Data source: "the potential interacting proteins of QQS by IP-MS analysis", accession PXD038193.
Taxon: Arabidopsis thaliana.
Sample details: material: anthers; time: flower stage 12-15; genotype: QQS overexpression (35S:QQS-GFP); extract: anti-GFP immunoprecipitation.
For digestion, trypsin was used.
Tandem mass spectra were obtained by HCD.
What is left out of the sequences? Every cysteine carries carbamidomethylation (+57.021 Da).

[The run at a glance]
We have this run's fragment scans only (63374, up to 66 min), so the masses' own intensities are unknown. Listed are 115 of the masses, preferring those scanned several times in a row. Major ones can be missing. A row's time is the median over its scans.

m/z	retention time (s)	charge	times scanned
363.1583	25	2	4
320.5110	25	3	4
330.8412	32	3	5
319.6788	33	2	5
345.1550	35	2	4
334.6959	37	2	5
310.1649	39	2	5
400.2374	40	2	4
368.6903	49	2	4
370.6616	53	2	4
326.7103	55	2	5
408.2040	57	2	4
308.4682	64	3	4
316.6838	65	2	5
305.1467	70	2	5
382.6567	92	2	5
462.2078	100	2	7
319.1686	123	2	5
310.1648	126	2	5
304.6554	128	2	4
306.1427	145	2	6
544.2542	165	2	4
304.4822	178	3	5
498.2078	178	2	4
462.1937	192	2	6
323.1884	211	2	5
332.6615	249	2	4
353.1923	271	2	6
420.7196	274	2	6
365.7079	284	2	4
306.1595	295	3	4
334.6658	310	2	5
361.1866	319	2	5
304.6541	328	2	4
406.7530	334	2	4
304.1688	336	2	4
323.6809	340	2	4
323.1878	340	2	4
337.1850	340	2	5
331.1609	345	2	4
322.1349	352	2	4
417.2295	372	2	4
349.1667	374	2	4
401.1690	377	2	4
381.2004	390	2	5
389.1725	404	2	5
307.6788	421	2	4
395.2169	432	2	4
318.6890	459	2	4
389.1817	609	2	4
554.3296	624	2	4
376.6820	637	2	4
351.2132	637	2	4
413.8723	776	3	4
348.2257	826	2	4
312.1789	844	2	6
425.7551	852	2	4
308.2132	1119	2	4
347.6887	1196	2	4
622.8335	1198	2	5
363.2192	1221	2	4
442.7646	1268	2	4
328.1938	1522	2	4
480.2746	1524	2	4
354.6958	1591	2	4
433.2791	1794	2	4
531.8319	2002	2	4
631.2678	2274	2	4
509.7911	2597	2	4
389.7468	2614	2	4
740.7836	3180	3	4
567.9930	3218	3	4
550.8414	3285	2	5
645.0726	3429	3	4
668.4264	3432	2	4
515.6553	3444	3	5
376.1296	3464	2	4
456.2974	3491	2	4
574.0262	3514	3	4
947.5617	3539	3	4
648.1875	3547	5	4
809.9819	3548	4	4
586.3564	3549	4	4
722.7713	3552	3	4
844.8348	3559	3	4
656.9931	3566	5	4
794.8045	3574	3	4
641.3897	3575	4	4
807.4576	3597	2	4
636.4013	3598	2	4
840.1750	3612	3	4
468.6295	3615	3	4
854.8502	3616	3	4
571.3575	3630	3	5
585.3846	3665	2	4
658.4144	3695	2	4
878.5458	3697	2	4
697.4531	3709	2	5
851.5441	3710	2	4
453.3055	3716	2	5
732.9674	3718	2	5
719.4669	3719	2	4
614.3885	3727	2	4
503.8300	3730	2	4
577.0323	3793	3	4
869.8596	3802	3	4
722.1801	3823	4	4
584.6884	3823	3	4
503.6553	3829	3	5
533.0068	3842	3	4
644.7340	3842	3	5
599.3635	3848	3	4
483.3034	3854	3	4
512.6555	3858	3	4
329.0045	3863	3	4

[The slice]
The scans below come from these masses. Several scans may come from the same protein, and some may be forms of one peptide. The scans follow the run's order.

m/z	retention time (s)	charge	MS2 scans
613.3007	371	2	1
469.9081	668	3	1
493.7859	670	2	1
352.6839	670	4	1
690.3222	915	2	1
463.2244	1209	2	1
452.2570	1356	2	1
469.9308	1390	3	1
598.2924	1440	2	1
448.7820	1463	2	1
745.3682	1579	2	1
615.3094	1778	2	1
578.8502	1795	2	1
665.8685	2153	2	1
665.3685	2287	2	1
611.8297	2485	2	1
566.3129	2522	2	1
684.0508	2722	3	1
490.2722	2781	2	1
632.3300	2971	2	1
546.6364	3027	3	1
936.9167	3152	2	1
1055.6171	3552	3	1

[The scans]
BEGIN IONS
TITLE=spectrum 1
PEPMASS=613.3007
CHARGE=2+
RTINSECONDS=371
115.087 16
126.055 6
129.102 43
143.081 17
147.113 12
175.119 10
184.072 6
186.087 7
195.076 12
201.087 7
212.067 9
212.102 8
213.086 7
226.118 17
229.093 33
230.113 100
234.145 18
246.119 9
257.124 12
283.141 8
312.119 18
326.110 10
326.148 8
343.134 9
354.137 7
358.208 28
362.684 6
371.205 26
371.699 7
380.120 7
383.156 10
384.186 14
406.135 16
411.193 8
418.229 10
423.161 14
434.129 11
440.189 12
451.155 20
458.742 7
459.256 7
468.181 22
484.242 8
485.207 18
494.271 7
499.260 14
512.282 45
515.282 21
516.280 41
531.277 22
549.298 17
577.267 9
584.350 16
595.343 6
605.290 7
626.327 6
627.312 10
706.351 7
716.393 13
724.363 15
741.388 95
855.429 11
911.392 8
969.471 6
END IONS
Identified fragments: 230.113 is y2, 358.208 is y3, 459.256 is y4, 516.280 is y5, 741.388 is y7, 855.429 is y8, 969.471 is y9, 143.081 is b2, 257.124 is b3, 485.207 is b5, 212.102 is y2-18, 213.086 is y2-17, 626.327 is y6-18, 627.312 is y6-17, 724.363 is y7-17, 362.684 is y7-17^2, 354.137 is b4-17, 468.181 is b5-17, 115.087 is a2, 186.087 is internal AN, 226.118 is internal PQ, 229.093 is internal NN, 283.141 is internal PQG, 326.148 is internal NNP, 343.134 is internal NNN, 384.186 is internal PQGT, 440.189 is internal NNNP, 512.282 is internal PQGTK
Likeliest peptide: AANNNPQGTKPN (prob. 99%)
From: Protein BUNDLE SHEATH DEFECTIVE 2, chloroplastic (BSD2, Q9SN73)

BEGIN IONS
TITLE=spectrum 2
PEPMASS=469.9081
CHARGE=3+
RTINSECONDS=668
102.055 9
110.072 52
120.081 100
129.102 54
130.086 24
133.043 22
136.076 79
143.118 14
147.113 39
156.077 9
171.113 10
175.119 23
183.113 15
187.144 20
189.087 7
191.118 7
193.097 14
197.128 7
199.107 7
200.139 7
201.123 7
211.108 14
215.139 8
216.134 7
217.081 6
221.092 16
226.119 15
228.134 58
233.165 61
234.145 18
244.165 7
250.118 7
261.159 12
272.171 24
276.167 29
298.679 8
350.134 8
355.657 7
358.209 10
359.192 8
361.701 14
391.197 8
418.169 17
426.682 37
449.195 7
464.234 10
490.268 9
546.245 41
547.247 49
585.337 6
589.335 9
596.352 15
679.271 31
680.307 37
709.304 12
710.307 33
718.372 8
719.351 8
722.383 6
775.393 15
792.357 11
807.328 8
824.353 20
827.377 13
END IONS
Identified fragments: 147.113 is y1, 234.145 is y2, 585.337 is y5, 361.701 is y6^2, 129.102 is y1-18, 130.086 is y1-17, 216.134 is y2-18, 133.043 is a1, 464.234 is parent-17^3, 110.072 is H immonium
Likeliest peptide: CPTIVDHHTISK (prob. 90%)
From: Aldehyde dehydrogenase family 3 member F1 (ALDH3F1, Q70E96)

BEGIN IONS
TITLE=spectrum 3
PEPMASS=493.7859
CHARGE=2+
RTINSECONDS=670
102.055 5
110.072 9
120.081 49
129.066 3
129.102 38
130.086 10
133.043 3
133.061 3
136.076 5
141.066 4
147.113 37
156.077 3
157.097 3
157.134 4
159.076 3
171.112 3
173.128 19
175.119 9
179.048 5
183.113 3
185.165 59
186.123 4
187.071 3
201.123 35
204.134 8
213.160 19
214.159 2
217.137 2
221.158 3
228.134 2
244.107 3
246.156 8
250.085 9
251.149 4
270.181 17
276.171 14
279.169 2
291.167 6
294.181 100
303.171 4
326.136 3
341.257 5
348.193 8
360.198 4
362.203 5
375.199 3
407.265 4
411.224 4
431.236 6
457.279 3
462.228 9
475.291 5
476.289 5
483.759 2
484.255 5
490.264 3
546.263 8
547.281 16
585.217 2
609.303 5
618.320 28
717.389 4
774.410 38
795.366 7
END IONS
Identified fragments: 147.113 is y1, 204.134 is y2, 291.167 is y3, 362.203 is y4, 490.264 is y6, 547.281 is y7, 618.320 is y8, 717.389 is y9, 774.410 is y10, 213.160 is b2, 270.181 is b3, 129.102 is y1-18, 130.086 is y1-17, 186.123 is y2-18, 185.165 is a2, 228.134 is internal GVA
Likeliest peptide: VIGVAGGAASGK (prob. 99%)
From: Uridine kinase-like protein 4 (UKL4, O65583) (or a close relative)

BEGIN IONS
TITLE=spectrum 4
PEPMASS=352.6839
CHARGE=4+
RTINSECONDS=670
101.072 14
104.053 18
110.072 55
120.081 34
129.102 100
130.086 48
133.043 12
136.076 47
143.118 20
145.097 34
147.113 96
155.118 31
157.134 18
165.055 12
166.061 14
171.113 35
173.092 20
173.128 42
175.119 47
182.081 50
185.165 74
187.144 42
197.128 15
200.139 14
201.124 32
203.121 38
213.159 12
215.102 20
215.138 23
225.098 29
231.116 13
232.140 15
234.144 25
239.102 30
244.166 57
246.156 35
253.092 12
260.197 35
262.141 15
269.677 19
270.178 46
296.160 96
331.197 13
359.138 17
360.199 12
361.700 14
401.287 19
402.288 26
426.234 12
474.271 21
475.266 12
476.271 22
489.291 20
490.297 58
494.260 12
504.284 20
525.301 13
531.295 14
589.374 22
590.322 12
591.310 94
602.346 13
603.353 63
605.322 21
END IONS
The same neutral mass as scan 2, at another charge and at about the same time. Recurring here: that scan's y1, y2 and y6^2.
Identified fragments: 147.113 is y1, 234.144 is y2, 361.700 is y6^2, 359.138 is b3, 129.102 is y1-18, 130.086 is y1-17, 133.043 is a1, 110.072 is H immonium
Likeliest peptide: CPTIVDHHTISK (prob. 90%)
From: Aldehyde dehydrogenase family 3 member F1 (ALDH3F1, Q70E96)

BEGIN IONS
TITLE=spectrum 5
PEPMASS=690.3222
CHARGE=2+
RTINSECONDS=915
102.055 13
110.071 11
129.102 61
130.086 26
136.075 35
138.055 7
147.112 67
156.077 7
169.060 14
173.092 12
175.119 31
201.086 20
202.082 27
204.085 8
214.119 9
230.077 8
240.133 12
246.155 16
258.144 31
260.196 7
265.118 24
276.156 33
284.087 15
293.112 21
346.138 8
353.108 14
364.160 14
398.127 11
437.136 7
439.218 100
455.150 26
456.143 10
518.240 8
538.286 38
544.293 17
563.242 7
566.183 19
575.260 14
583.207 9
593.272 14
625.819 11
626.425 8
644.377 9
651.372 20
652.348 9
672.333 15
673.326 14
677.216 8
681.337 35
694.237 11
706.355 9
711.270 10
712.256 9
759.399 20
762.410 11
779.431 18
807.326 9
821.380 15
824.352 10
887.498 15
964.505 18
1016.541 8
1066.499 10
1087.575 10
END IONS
Identified fragments: 147.112 is y1, 276.156 is y2, 439.218 is y3, 538.286 is y4, 651.372 is y5, 779.431 is y6, 964.505 is y8, 129.102 is y1-18, 130.086 is y1-17, 258.144 is y2-18, 762.410 is y6-17, 169.060 is b2-18, 284.087 is b3-18, 398.127 is b4-18, 455.150 is b5-18, 456.143 is b5-17, 583.207 is b6-18, 711.270 is b7-18, 712.256 is b7-17, 824.352 is b8-18, 102.055 is a1, 202.082 is internal DN-28, 230.077 is internal DN, 136.075 is Y immonium
Likeliest peptide: EGDNGQQLVYEK (prob. 99%)
From: Uridine kinase-like protein 4 (UKL4, O65583)
Likely interfering peptide: EYAEKDNELIR (2+), giving 175.119 is y1, 293.112 is b2, 759.399 is y6, 887.498 is y7, 1016.541 is y8, 1087.575 is y9

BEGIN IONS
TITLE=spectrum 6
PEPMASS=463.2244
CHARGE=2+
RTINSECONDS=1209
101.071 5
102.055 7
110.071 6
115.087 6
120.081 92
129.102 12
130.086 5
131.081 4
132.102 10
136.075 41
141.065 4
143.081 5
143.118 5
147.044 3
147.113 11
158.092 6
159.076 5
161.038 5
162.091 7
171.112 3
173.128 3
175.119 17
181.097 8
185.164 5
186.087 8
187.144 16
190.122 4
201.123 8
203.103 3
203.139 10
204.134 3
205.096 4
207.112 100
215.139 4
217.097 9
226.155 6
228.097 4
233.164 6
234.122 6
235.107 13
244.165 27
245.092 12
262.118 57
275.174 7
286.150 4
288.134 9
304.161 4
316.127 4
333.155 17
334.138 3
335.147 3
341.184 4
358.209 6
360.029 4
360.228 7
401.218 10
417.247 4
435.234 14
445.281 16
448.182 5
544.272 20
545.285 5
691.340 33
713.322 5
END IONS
Identified fragments: 147.113 is y1, 244.165 is y2, 358.209 is y3, 544.272 is y5, 691.340 is y6, 235.107 is b2, 129.102 is y1-18, 130.086 is y1-17, 226.155 is y2-18, 341.184 is y3-17, 217.097 is b2-18, 207.112 is a2, 205.096 is internal FG, 316.127 is internal FGE-18, 334.138 is internal FGE, 448.182 is internal FGEN, 102.055 is E immonium, 120.081 is F immonium
Likeliest peptide: SFFGENPK (prob. 99%)
From: Aldehyde dehydrogenase family 3 member F1 (ALDH3F1, Q70E96)

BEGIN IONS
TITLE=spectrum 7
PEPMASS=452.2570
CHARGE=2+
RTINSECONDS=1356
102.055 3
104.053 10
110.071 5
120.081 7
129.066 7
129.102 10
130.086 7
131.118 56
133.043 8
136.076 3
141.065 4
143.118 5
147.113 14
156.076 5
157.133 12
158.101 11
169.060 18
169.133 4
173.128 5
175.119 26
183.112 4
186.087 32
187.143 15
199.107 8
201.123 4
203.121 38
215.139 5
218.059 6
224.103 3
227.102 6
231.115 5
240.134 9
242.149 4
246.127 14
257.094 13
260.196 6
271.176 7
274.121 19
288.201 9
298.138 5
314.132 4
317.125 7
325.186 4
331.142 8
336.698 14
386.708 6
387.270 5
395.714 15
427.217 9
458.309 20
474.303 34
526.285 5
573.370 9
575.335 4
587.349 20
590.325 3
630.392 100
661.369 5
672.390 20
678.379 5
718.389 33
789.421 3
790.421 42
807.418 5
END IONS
Identified fragments: 175.119 is y1, 288.201 is y2, 387.270 is y3, 474.303 is y4, 573.370 is y5, 630.392 is y6, 790.421 is y7, 395.714 is y7^2, 274.121 is b2, 331.142 is b3, 271.176 is y2-17, 386.708 is y7-18^2, 246.127 is a2, 317.125 is internal CGV, 133.043 is C(cam) immonium
Likeliest peptide: LCGVSVIR (prob. 99%)
From: Uridine kinase-like protein 4 (UKL4, O65583) (or a close relative)

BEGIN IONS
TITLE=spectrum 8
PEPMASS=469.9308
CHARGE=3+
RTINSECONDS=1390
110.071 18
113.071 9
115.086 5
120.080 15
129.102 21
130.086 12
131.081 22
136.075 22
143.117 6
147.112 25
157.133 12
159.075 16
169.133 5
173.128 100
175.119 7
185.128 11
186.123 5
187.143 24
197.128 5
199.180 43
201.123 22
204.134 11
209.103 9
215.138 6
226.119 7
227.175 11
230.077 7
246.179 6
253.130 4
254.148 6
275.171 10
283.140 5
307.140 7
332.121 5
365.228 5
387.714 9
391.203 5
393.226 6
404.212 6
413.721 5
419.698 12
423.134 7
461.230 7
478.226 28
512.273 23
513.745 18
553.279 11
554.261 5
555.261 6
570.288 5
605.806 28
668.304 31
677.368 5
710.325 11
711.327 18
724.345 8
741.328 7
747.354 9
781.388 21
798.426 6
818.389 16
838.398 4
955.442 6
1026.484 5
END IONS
Identified fragments: 147.112 is y1, 307.140 is y2, 798.426 is y7, 512.273 is y9^2, 227.175 is b2, 129.102 is y1-18, 130.086 is y1-17, 781.388 is y7-17, 391.203 is y7-17^2, 199.180 is a2, 283.140 is internal PQG, 393.226 is internal GVHV, 110.071 is H immonium
Likeliest peptide: LISAPQGVHVVCK (prob. 80%)
From: Uridine kinase-like protein 4 (UKL4, O65583), if the peptide is right

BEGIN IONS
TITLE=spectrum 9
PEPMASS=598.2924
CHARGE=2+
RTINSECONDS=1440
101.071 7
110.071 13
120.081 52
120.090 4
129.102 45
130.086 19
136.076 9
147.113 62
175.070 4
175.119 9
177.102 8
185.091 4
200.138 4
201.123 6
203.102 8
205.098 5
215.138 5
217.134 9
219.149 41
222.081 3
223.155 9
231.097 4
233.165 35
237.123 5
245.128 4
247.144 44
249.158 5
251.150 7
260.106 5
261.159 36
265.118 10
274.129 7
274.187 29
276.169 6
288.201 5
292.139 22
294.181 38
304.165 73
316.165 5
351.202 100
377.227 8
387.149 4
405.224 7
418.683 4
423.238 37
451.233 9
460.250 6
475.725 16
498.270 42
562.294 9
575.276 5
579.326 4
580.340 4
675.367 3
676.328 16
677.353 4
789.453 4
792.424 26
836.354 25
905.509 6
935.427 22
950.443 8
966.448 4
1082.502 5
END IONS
Identified fragments: 175.119 is y1, 274.187 is y2, 460.250 is y4, 575.276 is y5, 676.328 is y6, 836.354 is y7, 418.683 is y7^2, 935.427 is y8, 1082.502 is y9, 261.159 is b2, 233.165 is a2, 120.081 is F immonium
Likeliest peptide: IFVCTDADVR (prob. 99%)
From: Uridine kinase-like protein 4 (UKL4, O65583)
Likely interfering peptide: GPHIPNTSFVK (2+), giving 147.113 is y1, 292.139 is b3, 405.224 is b4, 792.424 is y7, 905.509 is y8

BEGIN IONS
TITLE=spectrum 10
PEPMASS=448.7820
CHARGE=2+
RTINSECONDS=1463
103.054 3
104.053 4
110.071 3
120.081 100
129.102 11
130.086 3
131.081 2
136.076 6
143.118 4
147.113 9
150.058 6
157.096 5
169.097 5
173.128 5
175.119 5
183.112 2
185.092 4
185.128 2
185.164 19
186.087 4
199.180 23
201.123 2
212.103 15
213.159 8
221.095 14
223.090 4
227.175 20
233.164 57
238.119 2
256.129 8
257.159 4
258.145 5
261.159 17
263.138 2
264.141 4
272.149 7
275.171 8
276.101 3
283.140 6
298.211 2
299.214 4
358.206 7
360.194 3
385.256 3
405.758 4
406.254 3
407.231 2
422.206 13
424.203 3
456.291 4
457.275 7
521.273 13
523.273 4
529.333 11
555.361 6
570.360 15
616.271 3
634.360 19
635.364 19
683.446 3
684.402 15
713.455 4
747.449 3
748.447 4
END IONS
Identified fragments: 175.119 is y1, 385.256 is y3, 456.291 is y4, 555.361 is y5, 684.402 is y6, 213.159 is b2, 185.164 is a2
Likeliest peptide: VIEVAPIR (prob. 90%)
From: Cullin-1 (AT9943_LOCUS14653, A0A7G2EVP4)

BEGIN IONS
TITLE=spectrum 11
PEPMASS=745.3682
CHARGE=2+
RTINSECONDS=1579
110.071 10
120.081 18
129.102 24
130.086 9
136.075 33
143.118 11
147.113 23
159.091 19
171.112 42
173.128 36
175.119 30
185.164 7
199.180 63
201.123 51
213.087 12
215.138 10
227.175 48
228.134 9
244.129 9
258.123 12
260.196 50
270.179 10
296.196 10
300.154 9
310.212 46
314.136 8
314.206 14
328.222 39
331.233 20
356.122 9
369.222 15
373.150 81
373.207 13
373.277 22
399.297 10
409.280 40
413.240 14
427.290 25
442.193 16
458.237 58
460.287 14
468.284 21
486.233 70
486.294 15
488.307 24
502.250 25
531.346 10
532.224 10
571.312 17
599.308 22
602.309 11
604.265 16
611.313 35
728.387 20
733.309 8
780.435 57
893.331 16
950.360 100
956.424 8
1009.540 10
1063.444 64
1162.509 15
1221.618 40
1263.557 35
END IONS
Identified fragments: 175.119 is y1, 604.265 is y5, 733.309 is y6, 893.331 is y7, 950.360 is y8, 1063.444 is y9, 532.224 is y9^2, 1162.509 is y10, 1263.557 is y11, 227.175 is b2, 328.222 is b3, 427.290 is b4, 310.212 is b3-18, 409.280 is b4-18, 199.180 is a2, 399.297 is a4, 270.179 is internal VIG, 296.196 is internal ITV-18, 314.206 is internal ITV
Likeliest peptide: IITVIGCEGENER (prob. 99%)
From: UDP-N-acetylmuramoyl-L-alanyl-D-glutamate--2,6-diaminopimelate ligase MurE homolog, chloroplastic (MURE, F4I3P9)

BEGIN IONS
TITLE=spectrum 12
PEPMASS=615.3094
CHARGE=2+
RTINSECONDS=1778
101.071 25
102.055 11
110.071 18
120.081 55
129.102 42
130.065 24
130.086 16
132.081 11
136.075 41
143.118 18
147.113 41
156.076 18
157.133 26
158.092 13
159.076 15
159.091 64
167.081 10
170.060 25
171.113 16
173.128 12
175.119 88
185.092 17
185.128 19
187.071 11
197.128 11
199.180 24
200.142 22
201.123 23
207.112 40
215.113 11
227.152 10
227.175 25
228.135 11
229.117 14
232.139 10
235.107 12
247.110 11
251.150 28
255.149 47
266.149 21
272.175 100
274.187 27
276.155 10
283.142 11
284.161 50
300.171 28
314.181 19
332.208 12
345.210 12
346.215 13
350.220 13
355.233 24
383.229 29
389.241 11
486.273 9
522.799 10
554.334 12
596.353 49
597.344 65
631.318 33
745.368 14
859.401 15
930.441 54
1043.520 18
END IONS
Identified fragments: 147.113 is y1, 631.318 is y5, 745.368 is y6, 859.401 is y7, 930.441 is y8, 1043.520 is y9, 300.171 is b2, 129.102 is y1-18, 130.086 is y1-17, 272.175 is a2, 159.091 is W immonium
Likeliest peptide: WLANNPNSWK (prob. 99%)
From: Trans-cinnamate 4-monooxygenase (CYP73A5, P92994)

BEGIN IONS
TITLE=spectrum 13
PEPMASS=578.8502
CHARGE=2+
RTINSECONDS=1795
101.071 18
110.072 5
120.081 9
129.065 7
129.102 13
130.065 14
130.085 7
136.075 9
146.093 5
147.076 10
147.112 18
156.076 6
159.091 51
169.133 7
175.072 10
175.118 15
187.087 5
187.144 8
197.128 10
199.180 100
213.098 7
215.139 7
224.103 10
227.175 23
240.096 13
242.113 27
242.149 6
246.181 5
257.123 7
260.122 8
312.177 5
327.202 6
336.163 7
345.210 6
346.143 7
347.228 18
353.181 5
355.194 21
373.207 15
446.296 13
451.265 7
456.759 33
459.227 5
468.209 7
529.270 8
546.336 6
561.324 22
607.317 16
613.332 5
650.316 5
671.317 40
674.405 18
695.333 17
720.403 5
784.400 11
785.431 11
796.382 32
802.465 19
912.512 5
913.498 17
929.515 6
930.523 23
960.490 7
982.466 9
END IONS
Identified fragments: 147.112 is y1, 246.181 is y2, 347.228 is y3, 446.296 is y4, 561.324 is y5, 674.405 is y6, 802.465 is y7, 930.523 is y8, 227.175 is b2, 129.102 is y1-18, 130.085 is y1-17, 785.431 is y7-17, 912.512 is y8-18, 913.498 is y8-17, 456.759 is y8-18^2, 199.180 is a2, 101.071 is Q immonium
Likeliest peptide: LIQQIDVTVK (prob. 99%)
From: Coatomer subunit beta'-3 (At3g15980, Q8L828)

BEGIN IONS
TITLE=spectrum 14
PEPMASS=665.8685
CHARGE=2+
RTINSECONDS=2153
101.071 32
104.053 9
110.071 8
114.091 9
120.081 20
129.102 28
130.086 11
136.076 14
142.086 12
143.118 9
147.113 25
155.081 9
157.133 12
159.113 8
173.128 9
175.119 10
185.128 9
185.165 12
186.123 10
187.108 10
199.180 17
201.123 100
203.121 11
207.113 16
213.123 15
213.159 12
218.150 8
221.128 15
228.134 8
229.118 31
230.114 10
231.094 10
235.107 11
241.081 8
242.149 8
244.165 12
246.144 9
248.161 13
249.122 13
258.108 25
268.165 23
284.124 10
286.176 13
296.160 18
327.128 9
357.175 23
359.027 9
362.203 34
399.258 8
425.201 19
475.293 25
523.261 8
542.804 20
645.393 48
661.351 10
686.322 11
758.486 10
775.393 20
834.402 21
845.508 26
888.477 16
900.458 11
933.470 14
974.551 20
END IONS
Identified fragments: 147.113 is y1, 248.161 is y2, 362.203 is y3, 645.393 is y6, 845.508 is y8, 974.551 is y9, 229.118 is b2, 357.175 is b3, 129.102 is y1-18, 130.086 is y1-17, 542.804 is y10-18^2, 201.123 is a2, 101.071 is Q immonium
Likeliest peptide: DIQESIGIINTK (prob. 90%)
From: Aldehyde dehydrogenase family 3 member F1 (ALDH3F1, Q70E96)

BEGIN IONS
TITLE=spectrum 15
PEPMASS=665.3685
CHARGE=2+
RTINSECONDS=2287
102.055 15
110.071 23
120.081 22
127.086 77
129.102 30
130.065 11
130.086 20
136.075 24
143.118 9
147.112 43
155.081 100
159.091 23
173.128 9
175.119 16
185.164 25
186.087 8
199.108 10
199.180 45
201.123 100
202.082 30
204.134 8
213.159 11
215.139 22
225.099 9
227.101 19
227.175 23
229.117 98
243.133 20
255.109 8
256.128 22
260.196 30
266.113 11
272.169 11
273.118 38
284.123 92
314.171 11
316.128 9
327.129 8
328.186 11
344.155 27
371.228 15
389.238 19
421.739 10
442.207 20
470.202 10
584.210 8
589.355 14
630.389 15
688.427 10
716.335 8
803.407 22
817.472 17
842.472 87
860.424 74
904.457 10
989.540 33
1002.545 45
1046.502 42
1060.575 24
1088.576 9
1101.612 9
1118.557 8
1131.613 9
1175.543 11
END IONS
Identified fragments: 147.112 is y1, 260.196 is y2, 389.238 is y3, 589.355 is y5, 688.427 is y6, 817.472 is y7, 1002.545 is y9, 1101.612 is y10, 229.117 is b2, 328.186 is b3, 129.102 is y1-18, 130.086 is y1-17, 371.228 is y3-18, 201.123 is a2, 102.055 is E immonium
Likeliest peptide: DLVGQEVTVELK (prob. 99%)
From: Sm-like protein LSM2 (LSM2, Q1H595)
Likely interfering peptide: GPEWGGGNWEIK (2+), giving 155.081 is b2, 284.123 is b3, 470.202 is b4, 803.407 is y7, 860.424 is y8, 1046.502 is y9, 1175.543 is y10

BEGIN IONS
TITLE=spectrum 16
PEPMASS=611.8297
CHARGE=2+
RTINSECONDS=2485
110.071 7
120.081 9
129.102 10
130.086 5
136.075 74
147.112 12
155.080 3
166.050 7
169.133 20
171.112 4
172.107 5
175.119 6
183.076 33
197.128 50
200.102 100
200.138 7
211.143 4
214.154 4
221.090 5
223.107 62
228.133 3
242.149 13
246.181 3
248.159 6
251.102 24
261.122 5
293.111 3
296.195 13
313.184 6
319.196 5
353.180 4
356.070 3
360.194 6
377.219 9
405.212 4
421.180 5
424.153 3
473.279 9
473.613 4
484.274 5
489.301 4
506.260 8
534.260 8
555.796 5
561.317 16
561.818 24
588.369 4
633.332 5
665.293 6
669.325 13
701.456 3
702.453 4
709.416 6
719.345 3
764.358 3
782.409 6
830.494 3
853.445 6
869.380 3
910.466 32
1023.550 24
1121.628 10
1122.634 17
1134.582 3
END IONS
Identified fragments: 147.112 is y1, 246.181 is y2, 377.219 is y3, 506.260 is y4, 669.325 is y5, 782.409 is y6, 853.445 is y7, 910.466 is y8, 1023.550 is y9, 200.102 is b2, 313.184 is b3, 129.102 is y1-18, 130.086 is y1-17, 360.194 is y3-17, 1134.582 is y10-17, 183.076 is b2-17, 353.180 is b4-17, 172.107 is a2, 171.112 is internal IG, 214.154 is internal QI-28, 242.149 is internal QI, 293.111 is internal YE, 405.212 is internal GAIY, 424.153 is internal YEM, 136.075 is Y immonium
Likeliest peptide: AQIGAIYEMVK (prob. 99%)
From: Aldehyde dehydrogenase family 3 member F1 (ALDH3F1, Q70E96)

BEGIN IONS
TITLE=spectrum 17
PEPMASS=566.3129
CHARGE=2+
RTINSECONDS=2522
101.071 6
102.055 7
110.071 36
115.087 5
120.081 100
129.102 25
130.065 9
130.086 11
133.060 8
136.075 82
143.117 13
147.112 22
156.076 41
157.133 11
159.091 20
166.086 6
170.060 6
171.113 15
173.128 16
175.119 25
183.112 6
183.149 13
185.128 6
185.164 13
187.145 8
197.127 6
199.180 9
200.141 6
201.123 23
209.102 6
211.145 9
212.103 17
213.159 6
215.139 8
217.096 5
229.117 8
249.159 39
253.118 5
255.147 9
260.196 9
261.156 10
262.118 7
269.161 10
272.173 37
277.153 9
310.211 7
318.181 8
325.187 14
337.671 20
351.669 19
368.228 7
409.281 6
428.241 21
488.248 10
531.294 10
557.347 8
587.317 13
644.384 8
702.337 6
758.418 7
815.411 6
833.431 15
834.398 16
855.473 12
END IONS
Identified fragments: 156.076 is y1, 269.161 is y2, 368.228 is y3, 531.294 is y4, 644.384 is y5, 758.418 is y6, 855.473 is y7, 428.241 is y7^2, 277.153 is b2, 488.248 is b4, 249.159 is a2, 325.187 is internal PNL, 587.317 is internal PNLYV, 110.071 is H immonium, 136.075 is Y immonium
Likeliest peptide: IYPNLYVIH (prob. 99%)
From: Uridine kinase-like protein 4 (UKL4, O65583)

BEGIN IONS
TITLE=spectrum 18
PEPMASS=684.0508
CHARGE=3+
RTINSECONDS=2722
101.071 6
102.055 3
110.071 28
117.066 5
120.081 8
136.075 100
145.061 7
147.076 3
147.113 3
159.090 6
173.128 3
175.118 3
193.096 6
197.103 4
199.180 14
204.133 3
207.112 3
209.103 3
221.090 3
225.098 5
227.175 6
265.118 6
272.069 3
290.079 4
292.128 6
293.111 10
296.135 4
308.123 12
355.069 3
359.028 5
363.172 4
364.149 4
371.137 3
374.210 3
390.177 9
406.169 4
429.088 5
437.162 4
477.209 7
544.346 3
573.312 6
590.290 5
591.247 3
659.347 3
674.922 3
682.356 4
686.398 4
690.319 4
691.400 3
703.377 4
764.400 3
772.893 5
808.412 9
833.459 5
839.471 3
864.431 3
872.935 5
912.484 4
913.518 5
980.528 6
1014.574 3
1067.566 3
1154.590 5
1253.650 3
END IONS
Identified fragments: 147.113 is y1, 204.133 is y2, 1014.574 is y10, 912.484 is y18^2, 227.175 is b2, 374.210 is b3, 199.180 is a2, 101.071 is Q immonium, 102.055 is E immonium, 110.071 is H immonium
Likeliest peptide: IIM(+15.99)AAAAQHLTPVTLELGGK (prob. 90%)
From: Aldehyde dehydrogenase family 3 member F1 (ALDH3F1, Q70E96)

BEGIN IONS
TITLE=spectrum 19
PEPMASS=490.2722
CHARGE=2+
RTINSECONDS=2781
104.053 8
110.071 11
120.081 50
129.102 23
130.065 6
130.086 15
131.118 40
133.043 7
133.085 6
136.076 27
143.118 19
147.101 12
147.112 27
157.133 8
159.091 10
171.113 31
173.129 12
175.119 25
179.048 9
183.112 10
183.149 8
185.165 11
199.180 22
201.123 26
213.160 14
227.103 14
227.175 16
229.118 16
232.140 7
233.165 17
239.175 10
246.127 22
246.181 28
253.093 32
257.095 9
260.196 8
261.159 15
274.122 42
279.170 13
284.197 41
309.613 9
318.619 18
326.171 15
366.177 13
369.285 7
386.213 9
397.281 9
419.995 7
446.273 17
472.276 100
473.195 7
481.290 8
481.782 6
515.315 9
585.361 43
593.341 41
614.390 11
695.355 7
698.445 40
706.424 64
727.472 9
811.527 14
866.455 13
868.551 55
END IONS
Identified fragments: 175.119 is y1, 232.140 is y2, 446.273 is y4, 593.341 is y5, 706.424 is y6, 866.455 is y7, 274.122 is b2, 246.127 is a2, 120.081 is F immonium, 133.043 is C(cam) immonium
Likeliest peptide: LCLFTLGR (prob. 99%)
From: Coatomer subunit beta'-3 (At3g15980, Q8L828)

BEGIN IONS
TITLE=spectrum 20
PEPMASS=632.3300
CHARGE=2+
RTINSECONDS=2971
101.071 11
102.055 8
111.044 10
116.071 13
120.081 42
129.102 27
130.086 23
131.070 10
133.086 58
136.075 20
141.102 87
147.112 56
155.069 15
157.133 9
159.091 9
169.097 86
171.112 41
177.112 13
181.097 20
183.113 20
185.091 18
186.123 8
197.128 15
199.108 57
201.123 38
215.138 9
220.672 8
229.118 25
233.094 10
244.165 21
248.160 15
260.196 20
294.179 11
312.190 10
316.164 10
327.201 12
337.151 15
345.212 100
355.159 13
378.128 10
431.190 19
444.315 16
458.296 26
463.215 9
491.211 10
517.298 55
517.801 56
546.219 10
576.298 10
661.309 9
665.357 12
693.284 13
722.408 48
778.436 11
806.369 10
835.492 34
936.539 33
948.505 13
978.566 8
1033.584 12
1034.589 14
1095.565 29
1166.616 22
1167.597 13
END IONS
Identified fragments: 147.112 is y1, 248.160 is y2, 345.212 is y3, 458.296 is y4, 948.505 is y8, 1095.565 is y9, 1166.616 is y10, 169.097 is b2, 316.164 is b3, 431.190 is b4, 546.219 is b5, 693.284 is b6, 806.369 is b7, 129.102 is y1-18, 130.086 is y1-17, 327.201 is y3-18, 141.102 is a2, 294.179 is internal LPT-18, 312.190 is internal LPT, 378.128 is internal FDD, 491.211 is internal DDFI, 120.081 is F immonium
Likeliest peptide: PAFDDFILPTK (prob. 90%)
From: Uridine kinase-like protein 4 (UKL4, O65583)

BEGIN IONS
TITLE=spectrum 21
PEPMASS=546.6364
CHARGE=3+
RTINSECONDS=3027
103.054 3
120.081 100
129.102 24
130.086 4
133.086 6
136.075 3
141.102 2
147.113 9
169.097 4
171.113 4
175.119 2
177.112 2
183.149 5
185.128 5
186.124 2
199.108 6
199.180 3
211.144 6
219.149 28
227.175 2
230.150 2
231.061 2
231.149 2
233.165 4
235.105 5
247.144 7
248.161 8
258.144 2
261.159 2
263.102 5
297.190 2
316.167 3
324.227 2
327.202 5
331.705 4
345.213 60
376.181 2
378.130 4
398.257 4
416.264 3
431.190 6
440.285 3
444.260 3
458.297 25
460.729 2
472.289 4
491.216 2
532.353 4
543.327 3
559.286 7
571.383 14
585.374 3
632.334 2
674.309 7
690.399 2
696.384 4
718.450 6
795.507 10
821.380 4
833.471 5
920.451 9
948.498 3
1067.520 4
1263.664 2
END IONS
Against scan 20, the neutral mass is about 374.24 Da heavier. The peaks in common include scan 20's y1, y2, y3, y4 and y8. Shifted by that mass: scan 20's b2 to 543.327 (b5 here), b3 to 690.399 (b6 here), b5 to 920.451 (b8 here), b6 to 1067.520 (b9 here).
Identified fragments: 147.113 is y1, 248.161 is y2, 345.213 is y3, 458.297 is y4, 571.383 is y5, 718.450 is y6, 833.471 is y7, 948.498 is y8, 1263.664 is y11, 632.334 is y11^2, 696.384 is y12^2, 247.144 is b2, 472.289 is b4, 543.327 is b5, 690.399 is b6, 920.451 is b8, 460.729 is b8^2, 1067.520 is b9, 129.102 is y1-18, 130.086 is y1-17, 230.150 is y2-18, 327.202 is y3-18, 440.285 is y4-18, 219.149 is a2, 141.102 is internal PA-28, 169.097 is internal PA, 171.113 is internal PT-28, 183.149 is internal LP-28, 199.108 is internal PT, 199.180 is internal IL-28, 211.144 is internal LP, 227.175 is internal IL, 231.061 is internal DD, 233.165 is internal FI-28, 235.105 is internal FD-28, 261.159 is internal FI, 263.102 is internal FD, 297.190 is internal KPA, 316.167 is internal PAF, 324.227 is internal ILP, 378.130 is internal FDD, 431.190 is internal PAFD, 444.260 is internal KPAF, 491.216 is internal DDFI, 120.081 is F immonium
Likeliest peptide: FVKPAFDDFILPTK (prob. 99%)
From: Uridine kinase-like protein 4 (UKL4, O65583)

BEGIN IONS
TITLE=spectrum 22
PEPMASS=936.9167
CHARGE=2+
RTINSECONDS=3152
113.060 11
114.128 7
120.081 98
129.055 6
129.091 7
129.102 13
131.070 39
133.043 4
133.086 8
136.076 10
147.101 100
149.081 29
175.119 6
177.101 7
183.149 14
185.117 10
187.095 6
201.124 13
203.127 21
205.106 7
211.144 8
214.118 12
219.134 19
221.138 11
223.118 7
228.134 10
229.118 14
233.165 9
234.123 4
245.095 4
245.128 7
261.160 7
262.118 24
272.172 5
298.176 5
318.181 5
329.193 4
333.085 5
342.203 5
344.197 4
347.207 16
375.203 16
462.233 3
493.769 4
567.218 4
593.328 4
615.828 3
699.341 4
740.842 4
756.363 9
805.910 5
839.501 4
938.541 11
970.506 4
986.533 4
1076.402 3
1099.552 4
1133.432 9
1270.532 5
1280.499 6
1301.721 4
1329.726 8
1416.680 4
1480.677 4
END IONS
Identified fragments: 219.134 is y2, 593.328 is y6, 229.118 is b2, 342.203 is b3, 1076.402 is b10, 1133.432 is b11, 1280.499 is b12, 462.233 is y5-18, 201.124 is a2, 228.134 is internal IGG, 262.118 is internal GGF, 318.181 is internal GFI, 333.085 is internal CGD, 375.203 is internal GFIG, 120.081 is F immonium, 133.043 is C(cam) immonium
Likeliest peptide: EVLCGDCNGAGFIGGFLS (prob. 85%)
From: Protein BUNDLE SHEATH DEFECTIVE 2, chloroplastic (BSD2, Q9SN73)

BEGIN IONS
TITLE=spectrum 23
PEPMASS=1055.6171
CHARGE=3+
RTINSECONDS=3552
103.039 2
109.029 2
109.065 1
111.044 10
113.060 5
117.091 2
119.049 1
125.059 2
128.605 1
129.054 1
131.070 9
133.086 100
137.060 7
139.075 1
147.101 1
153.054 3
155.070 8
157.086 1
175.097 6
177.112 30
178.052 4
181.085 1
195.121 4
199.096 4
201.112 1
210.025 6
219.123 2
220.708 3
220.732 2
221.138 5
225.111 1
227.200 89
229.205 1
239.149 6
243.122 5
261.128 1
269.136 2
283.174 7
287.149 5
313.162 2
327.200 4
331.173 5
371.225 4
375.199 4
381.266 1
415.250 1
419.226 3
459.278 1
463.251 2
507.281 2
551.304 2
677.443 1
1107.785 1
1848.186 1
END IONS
Identified fragments: no ion series assigned
Likeliest peptide: no reliable match

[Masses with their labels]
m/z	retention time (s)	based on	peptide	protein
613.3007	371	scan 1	AANNNPQGTKPN	BSD2
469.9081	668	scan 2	CPTIVDHHTISK	ALDH3F1
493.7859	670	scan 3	VIGVAGGAASGK	UKL4 (or a close relative)
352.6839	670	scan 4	CPTIVDHHTISK	ALDH3F1
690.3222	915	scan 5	EGDNGQQLVYEK	UKL4
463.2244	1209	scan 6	SFFGENPK	ALDH3F1
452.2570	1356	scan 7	LCGVSVIR	UKL4 (or a close relative)
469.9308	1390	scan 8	LISAPQGVHVVCK (uncertain)	UKL4, if the peptide is right
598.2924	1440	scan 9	IFVCTDADVR	UKL4
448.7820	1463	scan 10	VIEVAPIR	Cullin-1 (A0A7G2EVP4)
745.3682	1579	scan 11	IITVIGCEGENER	MURE
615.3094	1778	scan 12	WLANNPNSWK	CYP73A5
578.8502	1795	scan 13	LIQQIDVTVK	At3g15980
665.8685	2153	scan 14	DIQESIGIINTK	ALDH3F1
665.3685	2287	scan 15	DLVGQEVTVELK	LSM2
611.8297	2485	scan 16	AQIGAIYEMVK	ALDH3F1
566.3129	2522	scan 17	IYPNLYVIH	UKL4
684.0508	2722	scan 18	IIM(+15.99)AAAAQHLTPVTLELGGK	ALDH3F1
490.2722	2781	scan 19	LCLFTLGR	At3g15980
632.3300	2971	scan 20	PAFDDFILPTK	UKL4
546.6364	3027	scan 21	FVKPAFDDFILPTK	UKL4
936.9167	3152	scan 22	EVLCGDCNGAGFIGGFLS	BSD2
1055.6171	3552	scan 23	unlabelled	-

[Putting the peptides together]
- Scans 1 and 22: 2 peptides of Protein BUNDLE SHEATH DEFECTIVE 2, chloroplastic (BSD2, Q9SN73). These scans cover residues 57-68 and 115-132 of its 136 residues.
- Scans 2, 4, 6, 14, 16 and 18: 5 peptides of Aldehyde dehydrogenase family 3 member F1 (ALDH3F1, Q70E96). These scans cover residues 32-42, 199-230, 278-285 and 359-370 of its 484 residues.
- Scans 3, 5, 7, 9, 17, 20 and 21: 7 peptides of Uridine kinase-like protein 4 (UKL4, O65583). These scans cover residues 51-62, 172-181, 207-220, 256-264, 329-336 and 362-373 of its 469 residues. 2 of the peptides could also come from a close relative. Scan 8 may belong here too.
- Scans 13 and 19: 2 peptides of Coatomer subunit beta'-3 (At3g15980, Q8L828). These scans cover residues 458-467 and 731-738 of its 909 residues.